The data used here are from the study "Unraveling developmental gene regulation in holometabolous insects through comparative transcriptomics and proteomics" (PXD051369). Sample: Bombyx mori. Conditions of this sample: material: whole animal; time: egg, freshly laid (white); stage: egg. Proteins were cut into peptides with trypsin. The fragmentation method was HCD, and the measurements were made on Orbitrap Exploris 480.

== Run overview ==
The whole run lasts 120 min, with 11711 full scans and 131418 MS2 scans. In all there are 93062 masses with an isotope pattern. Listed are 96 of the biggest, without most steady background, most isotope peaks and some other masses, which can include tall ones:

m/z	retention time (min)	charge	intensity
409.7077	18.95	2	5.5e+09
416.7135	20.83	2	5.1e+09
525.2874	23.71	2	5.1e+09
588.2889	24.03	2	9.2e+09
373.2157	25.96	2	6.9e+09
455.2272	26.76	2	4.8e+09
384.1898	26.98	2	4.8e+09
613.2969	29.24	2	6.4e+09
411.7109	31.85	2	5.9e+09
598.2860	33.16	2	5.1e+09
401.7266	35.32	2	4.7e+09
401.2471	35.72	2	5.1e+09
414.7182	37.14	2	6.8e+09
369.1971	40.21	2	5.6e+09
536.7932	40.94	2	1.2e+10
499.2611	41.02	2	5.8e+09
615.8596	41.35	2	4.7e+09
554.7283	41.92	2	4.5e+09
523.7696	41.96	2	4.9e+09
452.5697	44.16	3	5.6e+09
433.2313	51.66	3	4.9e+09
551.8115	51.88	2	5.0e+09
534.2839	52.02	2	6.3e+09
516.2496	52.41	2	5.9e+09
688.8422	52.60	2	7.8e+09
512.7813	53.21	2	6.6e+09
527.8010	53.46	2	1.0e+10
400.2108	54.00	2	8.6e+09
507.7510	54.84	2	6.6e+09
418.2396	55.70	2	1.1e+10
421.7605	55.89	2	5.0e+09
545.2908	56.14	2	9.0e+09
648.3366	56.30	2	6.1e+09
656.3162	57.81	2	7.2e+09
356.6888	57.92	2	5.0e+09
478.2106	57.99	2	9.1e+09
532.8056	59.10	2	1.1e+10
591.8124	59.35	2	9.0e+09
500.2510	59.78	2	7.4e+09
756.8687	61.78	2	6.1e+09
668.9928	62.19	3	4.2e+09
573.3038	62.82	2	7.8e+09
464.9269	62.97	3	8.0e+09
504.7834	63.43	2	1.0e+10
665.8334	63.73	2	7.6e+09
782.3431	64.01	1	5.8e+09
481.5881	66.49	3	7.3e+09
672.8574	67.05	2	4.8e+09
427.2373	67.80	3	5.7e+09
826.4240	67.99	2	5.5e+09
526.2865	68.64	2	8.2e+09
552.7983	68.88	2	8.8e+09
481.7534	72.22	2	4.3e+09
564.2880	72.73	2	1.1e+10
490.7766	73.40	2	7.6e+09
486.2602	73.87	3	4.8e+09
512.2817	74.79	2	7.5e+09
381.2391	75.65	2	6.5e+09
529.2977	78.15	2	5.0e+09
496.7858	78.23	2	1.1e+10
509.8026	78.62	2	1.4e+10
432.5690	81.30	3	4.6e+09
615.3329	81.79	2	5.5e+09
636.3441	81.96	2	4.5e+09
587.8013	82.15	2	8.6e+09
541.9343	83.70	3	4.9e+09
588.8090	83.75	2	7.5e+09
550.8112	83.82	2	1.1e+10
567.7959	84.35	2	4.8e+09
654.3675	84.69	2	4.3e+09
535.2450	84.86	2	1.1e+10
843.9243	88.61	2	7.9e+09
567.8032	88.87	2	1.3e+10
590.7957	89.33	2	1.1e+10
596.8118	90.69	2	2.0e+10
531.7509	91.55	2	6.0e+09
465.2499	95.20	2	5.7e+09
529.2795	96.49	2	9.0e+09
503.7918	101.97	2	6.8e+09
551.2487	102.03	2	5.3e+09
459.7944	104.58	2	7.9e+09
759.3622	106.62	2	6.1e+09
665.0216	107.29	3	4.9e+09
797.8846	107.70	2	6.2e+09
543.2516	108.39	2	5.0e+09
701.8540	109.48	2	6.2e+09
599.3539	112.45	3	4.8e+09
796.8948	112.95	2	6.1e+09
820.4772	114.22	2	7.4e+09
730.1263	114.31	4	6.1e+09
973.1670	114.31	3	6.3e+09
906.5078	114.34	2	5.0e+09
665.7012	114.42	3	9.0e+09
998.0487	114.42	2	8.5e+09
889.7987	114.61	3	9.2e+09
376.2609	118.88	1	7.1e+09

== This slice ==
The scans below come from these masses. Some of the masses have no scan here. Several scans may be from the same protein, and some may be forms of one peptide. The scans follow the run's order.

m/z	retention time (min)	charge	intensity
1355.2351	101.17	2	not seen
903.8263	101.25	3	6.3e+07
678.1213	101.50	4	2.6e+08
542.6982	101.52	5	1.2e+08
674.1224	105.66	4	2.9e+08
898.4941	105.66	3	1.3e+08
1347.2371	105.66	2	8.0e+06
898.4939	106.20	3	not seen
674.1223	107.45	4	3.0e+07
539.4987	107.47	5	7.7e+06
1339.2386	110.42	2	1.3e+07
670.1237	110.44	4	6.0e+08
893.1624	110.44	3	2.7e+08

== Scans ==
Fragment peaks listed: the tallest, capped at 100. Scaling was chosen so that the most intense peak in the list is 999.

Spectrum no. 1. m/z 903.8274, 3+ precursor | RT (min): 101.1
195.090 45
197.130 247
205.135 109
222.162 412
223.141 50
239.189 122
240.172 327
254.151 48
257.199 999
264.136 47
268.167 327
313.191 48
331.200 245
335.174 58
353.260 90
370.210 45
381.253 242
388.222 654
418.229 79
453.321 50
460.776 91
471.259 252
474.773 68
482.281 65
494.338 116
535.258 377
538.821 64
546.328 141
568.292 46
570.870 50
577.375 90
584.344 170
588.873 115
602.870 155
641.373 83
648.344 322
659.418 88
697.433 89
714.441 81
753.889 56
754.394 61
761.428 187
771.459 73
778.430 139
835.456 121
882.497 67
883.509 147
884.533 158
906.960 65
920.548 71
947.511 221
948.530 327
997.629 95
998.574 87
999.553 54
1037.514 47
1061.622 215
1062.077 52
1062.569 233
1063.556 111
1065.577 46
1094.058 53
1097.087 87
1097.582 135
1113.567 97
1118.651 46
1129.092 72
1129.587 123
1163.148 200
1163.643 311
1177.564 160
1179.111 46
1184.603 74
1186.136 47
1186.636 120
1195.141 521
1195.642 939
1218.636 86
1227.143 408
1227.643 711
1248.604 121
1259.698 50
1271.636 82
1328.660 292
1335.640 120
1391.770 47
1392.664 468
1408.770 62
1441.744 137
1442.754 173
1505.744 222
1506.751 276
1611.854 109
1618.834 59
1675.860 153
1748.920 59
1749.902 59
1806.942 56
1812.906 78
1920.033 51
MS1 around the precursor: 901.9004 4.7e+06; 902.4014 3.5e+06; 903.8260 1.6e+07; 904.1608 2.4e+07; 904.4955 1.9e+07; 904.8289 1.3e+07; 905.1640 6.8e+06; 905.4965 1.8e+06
Putative IDs:
1. KKPVALLM[Oxidation]HGLLGSADDWLLM[Oxidation]GPSK (prob. 0.99)
From: Egg-specific protein (693022, Q17219)
Interpreted peaks: b2-H2O at 239.19, b2-NH3 at 240.17, b2 at 257.20, PVA internal at 268.17, y3-H2O at 313.19, y3 at 331.20, y4-H2O at 370.21, PVAL internal at 381.25, y4 at 388.22, b4 at 453.32, y5-CH4SO at 471.26, PVALL internal at 494.34, y5 at 535.26, b10 2+ at 546.33, y6-CH4SO at 584.34, b11 2+ at 602.87, PVALLM[Oxidation] internal at 641.37, y6 at 648.34, b12 2+ at 659.42, y7-CH4SO at 697.43, y7 at 761.43, parent-CH4SO 3+ at 882.50, y8-CH4SO at 883.51, y17 2+ at 906.96, y8 at 947.51, y10-CH4SO at 1113.57, y10 at 1177.56, y11-CH4SO at 1184.60, y23-CH4SO 2+ at 1195.14, y23-CH4SO 2+ 13C at 1195.64, y23-NH3 2+ at 1218.64, y23 2+ at 1227.14, y23 2+ 13C at 1227.64, y11 at 1248.60, y12-CH4SO at 1271.64, y13-CH4SO at 1328.66, y12 at 1335.64, y13 at 1392.66, y14-CH4SO at 1441.74, y14-CH4SO 13C at 1442.75, y14 at 1505.74, y14 13C at 1506.75, y16-CH4SO at 1611.85, y15 at 1618.83, y16 at 1675.86, y17-CH4SO at 1748.92, y17 at 1812.91

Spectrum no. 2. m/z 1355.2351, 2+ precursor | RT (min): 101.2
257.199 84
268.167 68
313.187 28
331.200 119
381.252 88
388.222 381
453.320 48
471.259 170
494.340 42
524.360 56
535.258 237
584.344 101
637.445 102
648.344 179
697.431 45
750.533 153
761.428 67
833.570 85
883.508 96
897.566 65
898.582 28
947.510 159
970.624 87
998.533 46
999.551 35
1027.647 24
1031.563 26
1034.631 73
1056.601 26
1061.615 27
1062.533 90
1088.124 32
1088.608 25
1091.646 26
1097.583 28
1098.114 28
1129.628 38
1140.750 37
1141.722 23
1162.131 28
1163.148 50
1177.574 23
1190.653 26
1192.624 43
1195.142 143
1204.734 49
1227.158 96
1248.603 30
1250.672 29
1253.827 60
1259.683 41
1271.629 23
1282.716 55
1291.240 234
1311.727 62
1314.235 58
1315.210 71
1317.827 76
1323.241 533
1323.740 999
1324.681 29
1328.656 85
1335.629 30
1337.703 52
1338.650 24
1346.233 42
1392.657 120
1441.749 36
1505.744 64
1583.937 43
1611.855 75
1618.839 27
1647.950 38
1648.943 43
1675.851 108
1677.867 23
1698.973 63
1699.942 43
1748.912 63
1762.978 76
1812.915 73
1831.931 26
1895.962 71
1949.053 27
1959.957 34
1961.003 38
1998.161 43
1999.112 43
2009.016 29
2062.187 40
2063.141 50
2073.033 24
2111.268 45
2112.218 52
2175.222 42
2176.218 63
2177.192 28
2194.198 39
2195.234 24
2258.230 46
Same neutral mass as scan 1, at another charge and at about the same time. The peaks in common include scan 1's y11, y12, y13, y14, y15, y16, y17 and y23 2+.
Putative IDs:
1. KKPVALLM[Oxidation]HGLLGSADDWLLM[Oxidation]GPSK (prob. 0.99)
From: Egg-specific protein (693022, Q17219)
Interpreted peaks: b2 at 257.20, PVA internal at 268.17, y3-H2O at 313.19, y3 at 331.20, PVAL internal at 381.25, y4 at 388.22, b4 at 453.32, y5-CH4SO at 471.26, PVALL internal at 494.34, b5 at 524.36, y5 at 535.26, y6-CH4SO at 584.34, b6 at 637.45, y6 at 648.34, y7-CH4SO at 697.43, b7 at 750.53, y7 at 761.43, b8-CH4SO at 833.57, y8-CH4SO at 883.51, b8 at 897.57, y8 at 947.51, b9-CH4SO at 970.62, y9-CH4SO at 998.53, b10-CH4SO at 1027.65, b19 2+ at 1031.56, b9 at 1034.63, y9 at 1062.53, b20 2+ at 1088.12, b10 at 1091.65, y10 at 1177.57, y23-CH4SO 2+ at 1195.14, b11 at 1204.73, y23 2+ at 1227.16, y11 at 1248.60, b12-CH4SO at 1253.83, y12-CH4SO at 1271.63, b12 at 1317.83, parent-CH4SO 2+ at 1323.24, parent-CH4SO 2+ 13C at 1323.74, y13-CH4SO at 1328.66, y12 at 1335.63, parent-H2O 2+ at 1346.23, y13 at 1392.66, y14-CH4SO at 1441.75, y14 at 1505.74, b16-CH4SO at 1583.94, y16-CH4SO at 1611.86, y15 at 1618.84, b16 at 1647.95, b16 13C at 1648.94, y16 at 1675.85, b17-CH4SO at 1698.97, y17-CH4SO at 1748.91, b17 at 1762.98, y17 at 1812.92, b18 at 1949.05, y18 at 1959.96, y19 at 2073.03, b20 at 2175.22, b20 13C at 2176.22

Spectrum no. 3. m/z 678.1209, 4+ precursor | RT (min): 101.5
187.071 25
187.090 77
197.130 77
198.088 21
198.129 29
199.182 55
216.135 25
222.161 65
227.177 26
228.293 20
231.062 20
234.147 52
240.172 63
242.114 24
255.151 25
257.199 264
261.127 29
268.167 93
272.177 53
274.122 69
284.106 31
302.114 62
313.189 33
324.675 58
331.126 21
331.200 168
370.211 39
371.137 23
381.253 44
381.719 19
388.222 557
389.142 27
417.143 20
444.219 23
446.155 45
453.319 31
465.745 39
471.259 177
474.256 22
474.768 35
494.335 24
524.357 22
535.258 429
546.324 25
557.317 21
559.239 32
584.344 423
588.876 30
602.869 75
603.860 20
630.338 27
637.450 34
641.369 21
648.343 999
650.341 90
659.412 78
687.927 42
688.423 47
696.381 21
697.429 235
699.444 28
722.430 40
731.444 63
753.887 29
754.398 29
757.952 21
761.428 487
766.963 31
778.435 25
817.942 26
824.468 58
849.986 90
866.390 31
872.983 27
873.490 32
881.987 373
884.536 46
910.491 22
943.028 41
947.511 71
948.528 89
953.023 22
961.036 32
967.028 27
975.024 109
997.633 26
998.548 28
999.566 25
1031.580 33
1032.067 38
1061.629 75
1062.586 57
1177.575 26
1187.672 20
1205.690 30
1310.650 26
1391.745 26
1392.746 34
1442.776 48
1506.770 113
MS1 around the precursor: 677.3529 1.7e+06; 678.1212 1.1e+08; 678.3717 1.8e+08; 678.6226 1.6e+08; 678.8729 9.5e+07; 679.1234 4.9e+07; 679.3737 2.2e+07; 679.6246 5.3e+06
The same neutral mass as scan 2, at another charge and at about the same time. The peaks in common include scan 2's b19 2+, y3, y4, y5, y6, y7, y8 and y10.
Putative IDs:
1. KKPVALLM[Oxidation]HGLLGSADDWLLM[Oxidation]GPSK (prob. 0.99)
From: Egg-specific protein (693022, Q17219)
Interpreted peaks: AD internal at 187.07, PV internal at 197.13, LL-CO internal at 199.18, y2-H2O at 216.14, LL internal at 227.18, DD internal at 231.06, y2 at 234.15, b2-NH3 at 240.17, GPS internal at 242.11, b2 at 257.20, LM[Oxidation] internal at 261.13, PVA internal at 268.17, DW-CO internal at 274.12, DW internal at 302.11, y3-H2O at 313.19, y6 2+ at 324.68, GSAD internal at 331.13, y3 at 331.20, y4-H2O at 370.21, PVAL internal at 381.25, y4 at 388.22, DDW internal at 417.14, b4 at 453.32, y8-NH3 2+ at 465.75, y5-CH4SO at 471.26, y8 2+ at 474.26, PVALL internal at 494.34, b5 at 524.36, y5 at 535.26, b10 2+ at 546.32, y6-CH4SO at 584.34, b11 2+ at 602.87, y6-H2O at 630.34, b6 at 637.45, PVALLM[Oxidation] internal at 641.37, y6 at 648.34, b12 2+ at 659.41, b13 2+ at 687.93, b13 2+ 13C at 688.42, y7-CH4SO at 697.43, b14-H2O 2+ at 722.43, b14 2+ at 731.44, b15-H2O 2+ at 757.95, y7 at 761.43, b15 2+ at 766.96, b16 2+ at 824.47, b17-H2O 2+ at 872.98, b17-H2O 2+ 13C at 873.49, b17 2+ at 881.99, y8 at 947.51, b18 2+ at 975.02, b19 2+ at 1031.58, y10 at 1177.58

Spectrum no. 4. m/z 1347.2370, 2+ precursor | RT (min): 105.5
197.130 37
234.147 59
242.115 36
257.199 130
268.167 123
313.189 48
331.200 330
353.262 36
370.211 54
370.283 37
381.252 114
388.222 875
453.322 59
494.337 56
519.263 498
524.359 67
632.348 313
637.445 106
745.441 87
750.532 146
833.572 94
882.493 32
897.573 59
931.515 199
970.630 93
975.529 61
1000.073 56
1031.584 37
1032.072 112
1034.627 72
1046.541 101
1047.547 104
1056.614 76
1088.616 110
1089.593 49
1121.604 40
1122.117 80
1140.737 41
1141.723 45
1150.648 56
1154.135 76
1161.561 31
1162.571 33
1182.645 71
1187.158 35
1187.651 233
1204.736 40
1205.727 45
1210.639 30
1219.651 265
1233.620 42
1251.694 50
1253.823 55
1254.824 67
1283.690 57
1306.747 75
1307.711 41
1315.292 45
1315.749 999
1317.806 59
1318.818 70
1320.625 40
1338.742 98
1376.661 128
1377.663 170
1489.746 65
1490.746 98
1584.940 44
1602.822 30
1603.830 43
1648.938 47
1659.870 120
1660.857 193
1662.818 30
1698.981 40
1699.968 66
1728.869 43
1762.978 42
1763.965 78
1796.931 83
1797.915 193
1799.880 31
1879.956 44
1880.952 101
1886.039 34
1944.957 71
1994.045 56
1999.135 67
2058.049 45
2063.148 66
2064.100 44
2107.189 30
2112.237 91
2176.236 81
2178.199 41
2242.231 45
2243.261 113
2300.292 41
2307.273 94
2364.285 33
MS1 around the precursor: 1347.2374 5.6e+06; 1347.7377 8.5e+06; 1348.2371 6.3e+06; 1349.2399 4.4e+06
Compared with scan 3, this peptide measures about 16.00 Da lighter. Recurring here: scan 3's b2, b4, b5, b6, y2, y3 and y4. Moved by the same mass: scan 3's y5 to 519.26, y6 to 632.35, y8 to 931.52, y10 to 1161.56.
Putative IDs:
1. KKPVALLM[Oxidation]HGLLGSADDWLLMGPSK (prob. 0.99)
From: Egg-specific protein (693022, Q17219)
Interpreted peaks: y2 at 234.15, GPS internal at 242.12, b2 at 257.20, PVA internal at 268.17, y3-H2O at 313.19, y3 at 331.20, y4-H2O at 370.21, PVAL internal at 381.25, y4 at 388.22, b4 at 453.32, PVALL internal at 494.34, y5 at 519.26, b5 at 524.36, y6 at 632.35, b6 at 637.45, b7 at 750.53, b8-CH4SO at 833.57, b8 at 897.57, y8 at 931.52, b9-CH4SO at 970.63, b9 at 1034.63, y9 at 1046.54, y9 13C at 1047.55, b11-CH4SO at 1140.74, y10 at 1161.56, y10 13C at 1162.57, b11 at 1204.74, y23-NH3 2+ at 1210.64, b12-CH4SO at 1253.82, b12-CH4SO 13C at 1254.82, b12 at 1317.81, b12 13C at 1318.82, y13 at 1376.66, y13 13C at 1377.66, y14 at 1489.75, y14 13C at 1490.75, y15 at 1602.82, y15 13C at 1603.83, b17 at 1762.98, y18-CH4SO at 1879.96

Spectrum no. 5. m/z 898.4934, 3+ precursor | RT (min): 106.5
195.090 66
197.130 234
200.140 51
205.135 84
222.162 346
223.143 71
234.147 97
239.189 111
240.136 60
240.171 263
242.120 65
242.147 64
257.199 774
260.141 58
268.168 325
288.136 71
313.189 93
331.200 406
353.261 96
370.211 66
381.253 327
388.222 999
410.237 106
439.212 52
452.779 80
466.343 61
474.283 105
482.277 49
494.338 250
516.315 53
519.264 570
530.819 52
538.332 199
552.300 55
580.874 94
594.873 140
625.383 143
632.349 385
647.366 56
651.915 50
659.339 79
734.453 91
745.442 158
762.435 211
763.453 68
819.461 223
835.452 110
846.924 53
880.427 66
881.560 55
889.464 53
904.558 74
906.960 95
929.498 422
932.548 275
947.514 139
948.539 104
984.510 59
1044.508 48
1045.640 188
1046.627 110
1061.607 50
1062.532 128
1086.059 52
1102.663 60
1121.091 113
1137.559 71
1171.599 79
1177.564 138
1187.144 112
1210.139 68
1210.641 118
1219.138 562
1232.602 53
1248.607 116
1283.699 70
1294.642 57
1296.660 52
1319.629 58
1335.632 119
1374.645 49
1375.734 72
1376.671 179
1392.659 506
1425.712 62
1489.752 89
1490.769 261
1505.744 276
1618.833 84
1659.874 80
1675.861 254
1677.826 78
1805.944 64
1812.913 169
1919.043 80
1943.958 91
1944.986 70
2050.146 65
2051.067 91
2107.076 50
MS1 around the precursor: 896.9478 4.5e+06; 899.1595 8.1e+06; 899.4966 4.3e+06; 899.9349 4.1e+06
The same neutral mass as scan 4, in a different charge state. A modification may sit on another residue here, which would move the fragments between the two sites. Recurring here: scan 4's b2, y2, y3, y4, y5 and y6.
Putative IDs:
1. KKPVALLMHGLLGSADDW[Oxidation]LLMGPSK (prob. 0.99)
From: Egg-specific protein (693022, Q17219)
Interpreted peaks: HG internal at 195.09, PV internal at 197.13, y2 at 234.15, b2-H2O at 239.19, b2-NH3 at 240.17, b2 at 257.20, PVA internal at 268.17, y3-H2O at 313.19, y3 at 331.20, y4-H2O at 370.21, PVAL internal at 381.25, y4 at 388.22, LMHG internal at 439.21, PVALL internal at 494.34, y5 at 519.26, b10 2+ at 538.33, b11 2+ at 594.87, PVALLM internal at 625.38, y6 at 632.35, y7 at 745.44, y17 2+ at 906.96, y8-H2O at 929.50, y8 at 947.51, y9 at 1062.53, y21 2+ at 1121.09, y10 at 1177.56, y23-H2O 2+ at 1210.14, y23-NH3 2+ at 1210.64, y23 2+ at 1219.14, y11 at 1248.61, y12 at 1335.63, y13-H2O at 1374.65, y13 at 1392.66, y14 at 1505.74, y15 at 1618.83, y16 at 1675.86, y17 at 1812.91, y18 at 1943.96

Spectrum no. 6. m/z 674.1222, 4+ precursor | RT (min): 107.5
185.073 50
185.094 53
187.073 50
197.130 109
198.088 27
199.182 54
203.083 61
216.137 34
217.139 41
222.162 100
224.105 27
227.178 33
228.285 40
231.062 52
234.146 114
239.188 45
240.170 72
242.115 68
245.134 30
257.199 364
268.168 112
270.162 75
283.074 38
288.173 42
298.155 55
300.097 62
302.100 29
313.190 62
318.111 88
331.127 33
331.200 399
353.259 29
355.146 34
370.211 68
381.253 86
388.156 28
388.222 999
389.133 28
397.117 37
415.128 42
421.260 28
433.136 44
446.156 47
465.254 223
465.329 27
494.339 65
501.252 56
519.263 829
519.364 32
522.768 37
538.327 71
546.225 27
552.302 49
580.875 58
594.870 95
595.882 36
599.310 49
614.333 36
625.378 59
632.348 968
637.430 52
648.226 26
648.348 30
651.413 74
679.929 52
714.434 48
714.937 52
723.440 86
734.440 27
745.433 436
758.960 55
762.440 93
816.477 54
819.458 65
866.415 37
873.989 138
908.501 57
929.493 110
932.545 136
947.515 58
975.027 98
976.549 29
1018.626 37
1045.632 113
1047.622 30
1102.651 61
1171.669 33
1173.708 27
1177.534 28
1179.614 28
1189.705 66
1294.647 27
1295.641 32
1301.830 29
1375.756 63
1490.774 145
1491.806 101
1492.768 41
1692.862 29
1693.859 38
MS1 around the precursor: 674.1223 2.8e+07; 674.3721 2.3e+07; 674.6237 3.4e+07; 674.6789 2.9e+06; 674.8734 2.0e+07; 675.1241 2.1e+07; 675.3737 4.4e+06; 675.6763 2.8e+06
The same neutral mass as scan 4, at another charge, but 2 min later. A modification may sit on another residue here, which would move the fragments between the two sites. Recurring here: scan 4's b2, y2, y3, y4, y5 and y6.
Putative IDs:
1. KKPVALLMHGLLGSADDW[Oxidation]LLMGPSK (prob. 0.99)
From: Egg-specific protein (693022, Q17219)
Interpreted peaks: PS internal at 185.09, AD internal at 187.07, PV internal at 197.13, LL-CO internal at 199.18, y2-H2O at 216.14, LM-CO internal at 217.14, GPS-H2O internal at 224.11, LL internal at 227.18, DD internal at 231.06, y2 at 234.15, b2-H2O at 239.19, b2-NH3 at 240.17, GPS internal at 242.12, LM internal at 245.13, b2 at 257.20, PVA internal at 268.17, ADD internal at 302.10, y3-H2O at 313.19, DW[Oxidation] internal at 318.11, GSAD internal at 331.13, y3 at 331.20, y4-H2O at 370.21, PVAL internal at 381.25, y4 at 388.22, SADD internal at 389.13, HGLL internal at 421.26, DDW[Oxidation] internal at 433.14, y8-H2O 2+ at 465.25, PVALL internal at 494.34, y5-H2O at 501.25, y5 at 519.26, y9-H2O 2+ at 522.77, b10 2+ at 538.33, DDW[Oxidation]L internal at 546.23, b11 2+ at 594.87, y6-H2O at 614.33, PVALLM internal at 625.38, y6 at 632.35, b12 2+ at 651.41, b13 2+ at 679.93, b14-H2O 2+ at 714.43, b14-NH3 2+ at 714.94, b14 2+ at 723.44, y7 at 745.43, b15 2+ at 758.96, b16 2+ at 816.48, b17 2+ at 873.99, y8-H2O at 929.49, y8 at 947.52, b18 2+ at 975.03, b9 at 1018.63, b12 at 1301.83

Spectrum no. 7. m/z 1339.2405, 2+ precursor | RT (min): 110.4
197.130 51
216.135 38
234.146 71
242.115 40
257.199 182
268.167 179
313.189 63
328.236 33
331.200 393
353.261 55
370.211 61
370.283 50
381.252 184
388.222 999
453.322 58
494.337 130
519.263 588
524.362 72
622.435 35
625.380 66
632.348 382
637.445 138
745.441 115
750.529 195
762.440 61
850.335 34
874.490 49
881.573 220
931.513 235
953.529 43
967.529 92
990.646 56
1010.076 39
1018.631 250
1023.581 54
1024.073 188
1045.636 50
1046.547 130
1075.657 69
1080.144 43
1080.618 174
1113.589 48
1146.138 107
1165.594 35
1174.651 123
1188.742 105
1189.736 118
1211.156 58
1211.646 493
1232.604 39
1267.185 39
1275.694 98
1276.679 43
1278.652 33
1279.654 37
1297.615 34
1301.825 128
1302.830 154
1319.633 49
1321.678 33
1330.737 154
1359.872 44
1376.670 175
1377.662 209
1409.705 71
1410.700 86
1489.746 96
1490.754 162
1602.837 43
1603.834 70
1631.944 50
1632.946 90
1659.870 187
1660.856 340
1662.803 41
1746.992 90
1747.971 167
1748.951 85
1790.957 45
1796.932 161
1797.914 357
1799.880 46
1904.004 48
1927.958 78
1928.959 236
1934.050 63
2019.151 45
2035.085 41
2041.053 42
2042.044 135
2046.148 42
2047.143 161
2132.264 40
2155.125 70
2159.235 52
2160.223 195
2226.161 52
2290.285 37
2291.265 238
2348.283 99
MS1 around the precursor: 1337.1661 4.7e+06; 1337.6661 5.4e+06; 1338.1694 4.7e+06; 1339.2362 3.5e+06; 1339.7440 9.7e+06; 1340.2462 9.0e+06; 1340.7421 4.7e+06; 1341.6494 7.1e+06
Compared with scan 5, the neutral mass is about 15.99 Da lighter. Shared peaks include that scan's b2, y2, y3, y4, y5, y6 and y7. Shifted by that mass: that scan's y8 to 931.51, y9 to 1046.55, y11 to 1232.60, y12 to 1319.63, y13 to 1376.67.
Putative IDs:
1. KKPVALLMHGLLGSADDWLLMGPSK (prob. 0.99)
From: Egg-specific protein (693022, Q17219)
Interpreted peaks: PV internal at 197.13, y2-H2O at 216.14, y2 at 234.15, GPS internal at 242.12, b2 at 257.20, PVA internal at 268.17, y3-H2O at 313.19, y3 at 331.20, y4-H2O at 370.21, PVAL internal at 381.25, y4 at 388.22, b4 at 453.32, PVALL internal at 494.34, y5 at 519.26, b5 at 524.36, PVALLM internal at 625.38, y6 at 632.35, b6 at 637.45, y7 at 745.44, b7 at 750.53, b8 at 881.57, y8 at 931.51, b9 at 1018.63, b19 2+ at 1023.58, y9 at 1046.55, b10 at 1075.66, b11 at 1188.74, b11 13C at 1189.74, y23 2+ at 1211.16, y11 at 1232.60, b12 at 1301.83, b12 13C at 1302.83, y12 at 1319.63, parent-NH3 2+ at 1330.74, y13 at 1376.67, y13 13C at 1377.66, y14 at 1489.75, y14 13C at 1490.75, y15 at 1602.84, y15 13C at 1603.83, b16 at 1631.94, b16 13C at 1632.95, y16 at 1659.87, b17 at 1746.99, y17 at 1796.93, y18 at 1927.96, y19 at 2041.05, b19 at 2046.15, b20 at 2159.24, b21 at 2290.29

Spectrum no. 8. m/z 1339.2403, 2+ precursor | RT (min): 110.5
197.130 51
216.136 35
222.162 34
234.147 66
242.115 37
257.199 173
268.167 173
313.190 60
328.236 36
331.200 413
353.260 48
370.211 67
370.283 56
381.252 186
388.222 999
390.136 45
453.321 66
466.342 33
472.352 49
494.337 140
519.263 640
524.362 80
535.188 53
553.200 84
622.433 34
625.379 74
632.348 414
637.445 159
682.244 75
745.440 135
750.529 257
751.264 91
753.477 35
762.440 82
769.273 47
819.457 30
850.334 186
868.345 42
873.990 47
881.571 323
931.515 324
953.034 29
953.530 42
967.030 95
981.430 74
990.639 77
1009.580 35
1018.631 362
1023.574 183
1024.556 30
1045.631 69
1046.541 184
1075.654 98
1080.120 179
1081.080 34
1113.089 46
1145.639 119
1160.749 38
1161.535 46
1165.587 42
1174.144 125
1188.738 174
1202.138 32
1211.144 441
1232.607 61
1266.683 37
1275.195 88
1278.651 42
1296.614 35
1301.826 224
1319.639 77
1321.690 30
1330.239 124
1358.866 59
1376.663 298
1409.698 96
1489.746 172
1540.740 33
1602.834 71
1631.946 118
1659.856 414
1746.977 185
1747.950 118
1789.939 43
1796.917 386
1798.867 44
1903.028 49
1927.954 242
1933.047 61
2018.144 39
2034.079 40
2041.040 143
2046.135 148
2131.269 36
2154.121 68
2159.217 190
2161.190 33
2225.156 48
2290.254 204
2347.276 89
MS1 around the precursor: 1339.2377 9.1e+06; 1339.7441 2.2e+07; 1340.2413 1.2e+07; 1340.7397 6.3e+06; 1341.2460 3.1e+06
The same precursor as scan 7 and at about the same time. Shared peaks include scan 7's y13, y14, y15, y16, y17, y18, y19 and y23 2+.
Putative IDs:
1. KKPVALLMHGLLGSADDWLLMGPSK (prob. 0.99)
From: Egg-specific protein (693022, Q17219)
Interpreted peaks: PV internal at 197.13, y2-H2O at 216.14, y2 at 234.15, GPS internal at 242.12, b2 at 257.20, PVA internal at 268.17, y3-H2O at 313.19, y3 at 331.20, y4-H2O at 370.21, PVAL internal at 381.25, y4 at 388.22, b4 at 453.32, PVALL internal at 494.34, y5 at 519.26, b5 at 524.36, PVALLM internal at 625.38, y6 at 632.35, b6 at 637.45, y7 at 745.44, b7 at 750.53, b17 2+ at 873.99, b8 at 881.57, y8 at 931.52, b18 2+ at 967.03, a9 at 990.64, b9 at 1018.63, b19 2+ at 1023.57, y9 at 1046.54, b10 at 1075.65, b20 2+ at 1080.12, y21 2+ at 1113.09, b21 2+ at 1145.64, a11 at 1160.75, b22 2+ at 1174.14, b11 at 1188.74, y23-H2O 2+ at 1202.14, y23 2+ at 1211.14, y11 at 1232.61, y24-NH3 2+ at 1266.68, y24 2+ at 1275.20, b12 at 1301.83, y12 at 1319.64, parent-H2O 2+ at 1330.24, y13 at 1376.66, y14 at 1489.75, y15 at 1602.83, b16 at 1631.95, y16 at 1659.86, b17 at 1746.98, y17 at 1796.92, y18 at 1927.95, b18 at 1933.05, a19 at 2018.14, y19 at 2041.04, b19 at 2046.14, y20 at 2154.12, b20 at 2159.22, y21 at 2225.16, b21 at 2290.25, b22 at 2347.28

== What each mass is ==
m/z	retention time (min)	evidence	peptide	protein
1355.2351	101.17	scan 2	KKPVALLM[Oxidation]HGLLGSADDWLLM[Oxidation]GPSK	Egg-specific protein (Q17219)
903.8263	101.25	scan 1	KKPVALLM[Oxidation]HGLLGSADDWLLM[Oxidation]GPSK	Egg-specific protein (Q17219)
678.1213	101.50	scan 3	KKPVALLM[Oxidation]HGLLGSADDWLLM[Oxidation]GPSK	Egg-specific protein (Q17219)
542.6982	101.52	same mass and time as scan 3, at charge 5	KKPVALLM[Oxidation]HGLLGSADDWLLM[Oxidation]GPSK	Egg-specific protein (Q17219)
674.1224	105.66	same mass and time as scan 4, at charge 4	KKPVALLM[Oxidation]HGLLGSADDWLLMGPSK	Egg-specific protein (Q17219)
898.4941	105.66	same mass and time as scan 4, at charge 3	KKPVALLM[Oxidation]HGLLGSADDWLLMGPSK	Egg-specific protein (Q17219)
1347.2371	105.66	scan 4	KKPVALLM[Oxidation]HGLLGSADDWLLMGPSK	Egg-specific protein (Q17219)
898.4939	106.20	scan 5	KKPVALLMHGLLGSADDW[Oxidation]LLMGPSK	Egg-specific protein (Q17219)
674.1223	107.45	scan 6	KKPVALLMHGLLGSADDW[Oxidation]LLMGPSK	Egg-specific protein (Q17219)
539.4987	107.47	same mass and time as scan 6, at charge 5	KKPVALLMHGLLGSADDW[Oxidation]LLMGPSK	Egg-specific protein (Q17219)
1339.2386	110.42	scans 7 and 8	KKPVALLMHGLLGSADDWLLMGPSK	Egg-specific protein (Q17219)
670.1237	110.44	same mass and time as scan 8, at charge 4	KKPVALLMHGLLGSADDWLLMGPSK	Egg-specific protein (Q17219)
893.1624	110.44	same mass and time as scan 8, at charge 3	KKPVALLMHGLLGSADDWLLMGPSK	Egg-specific protein (Q17219)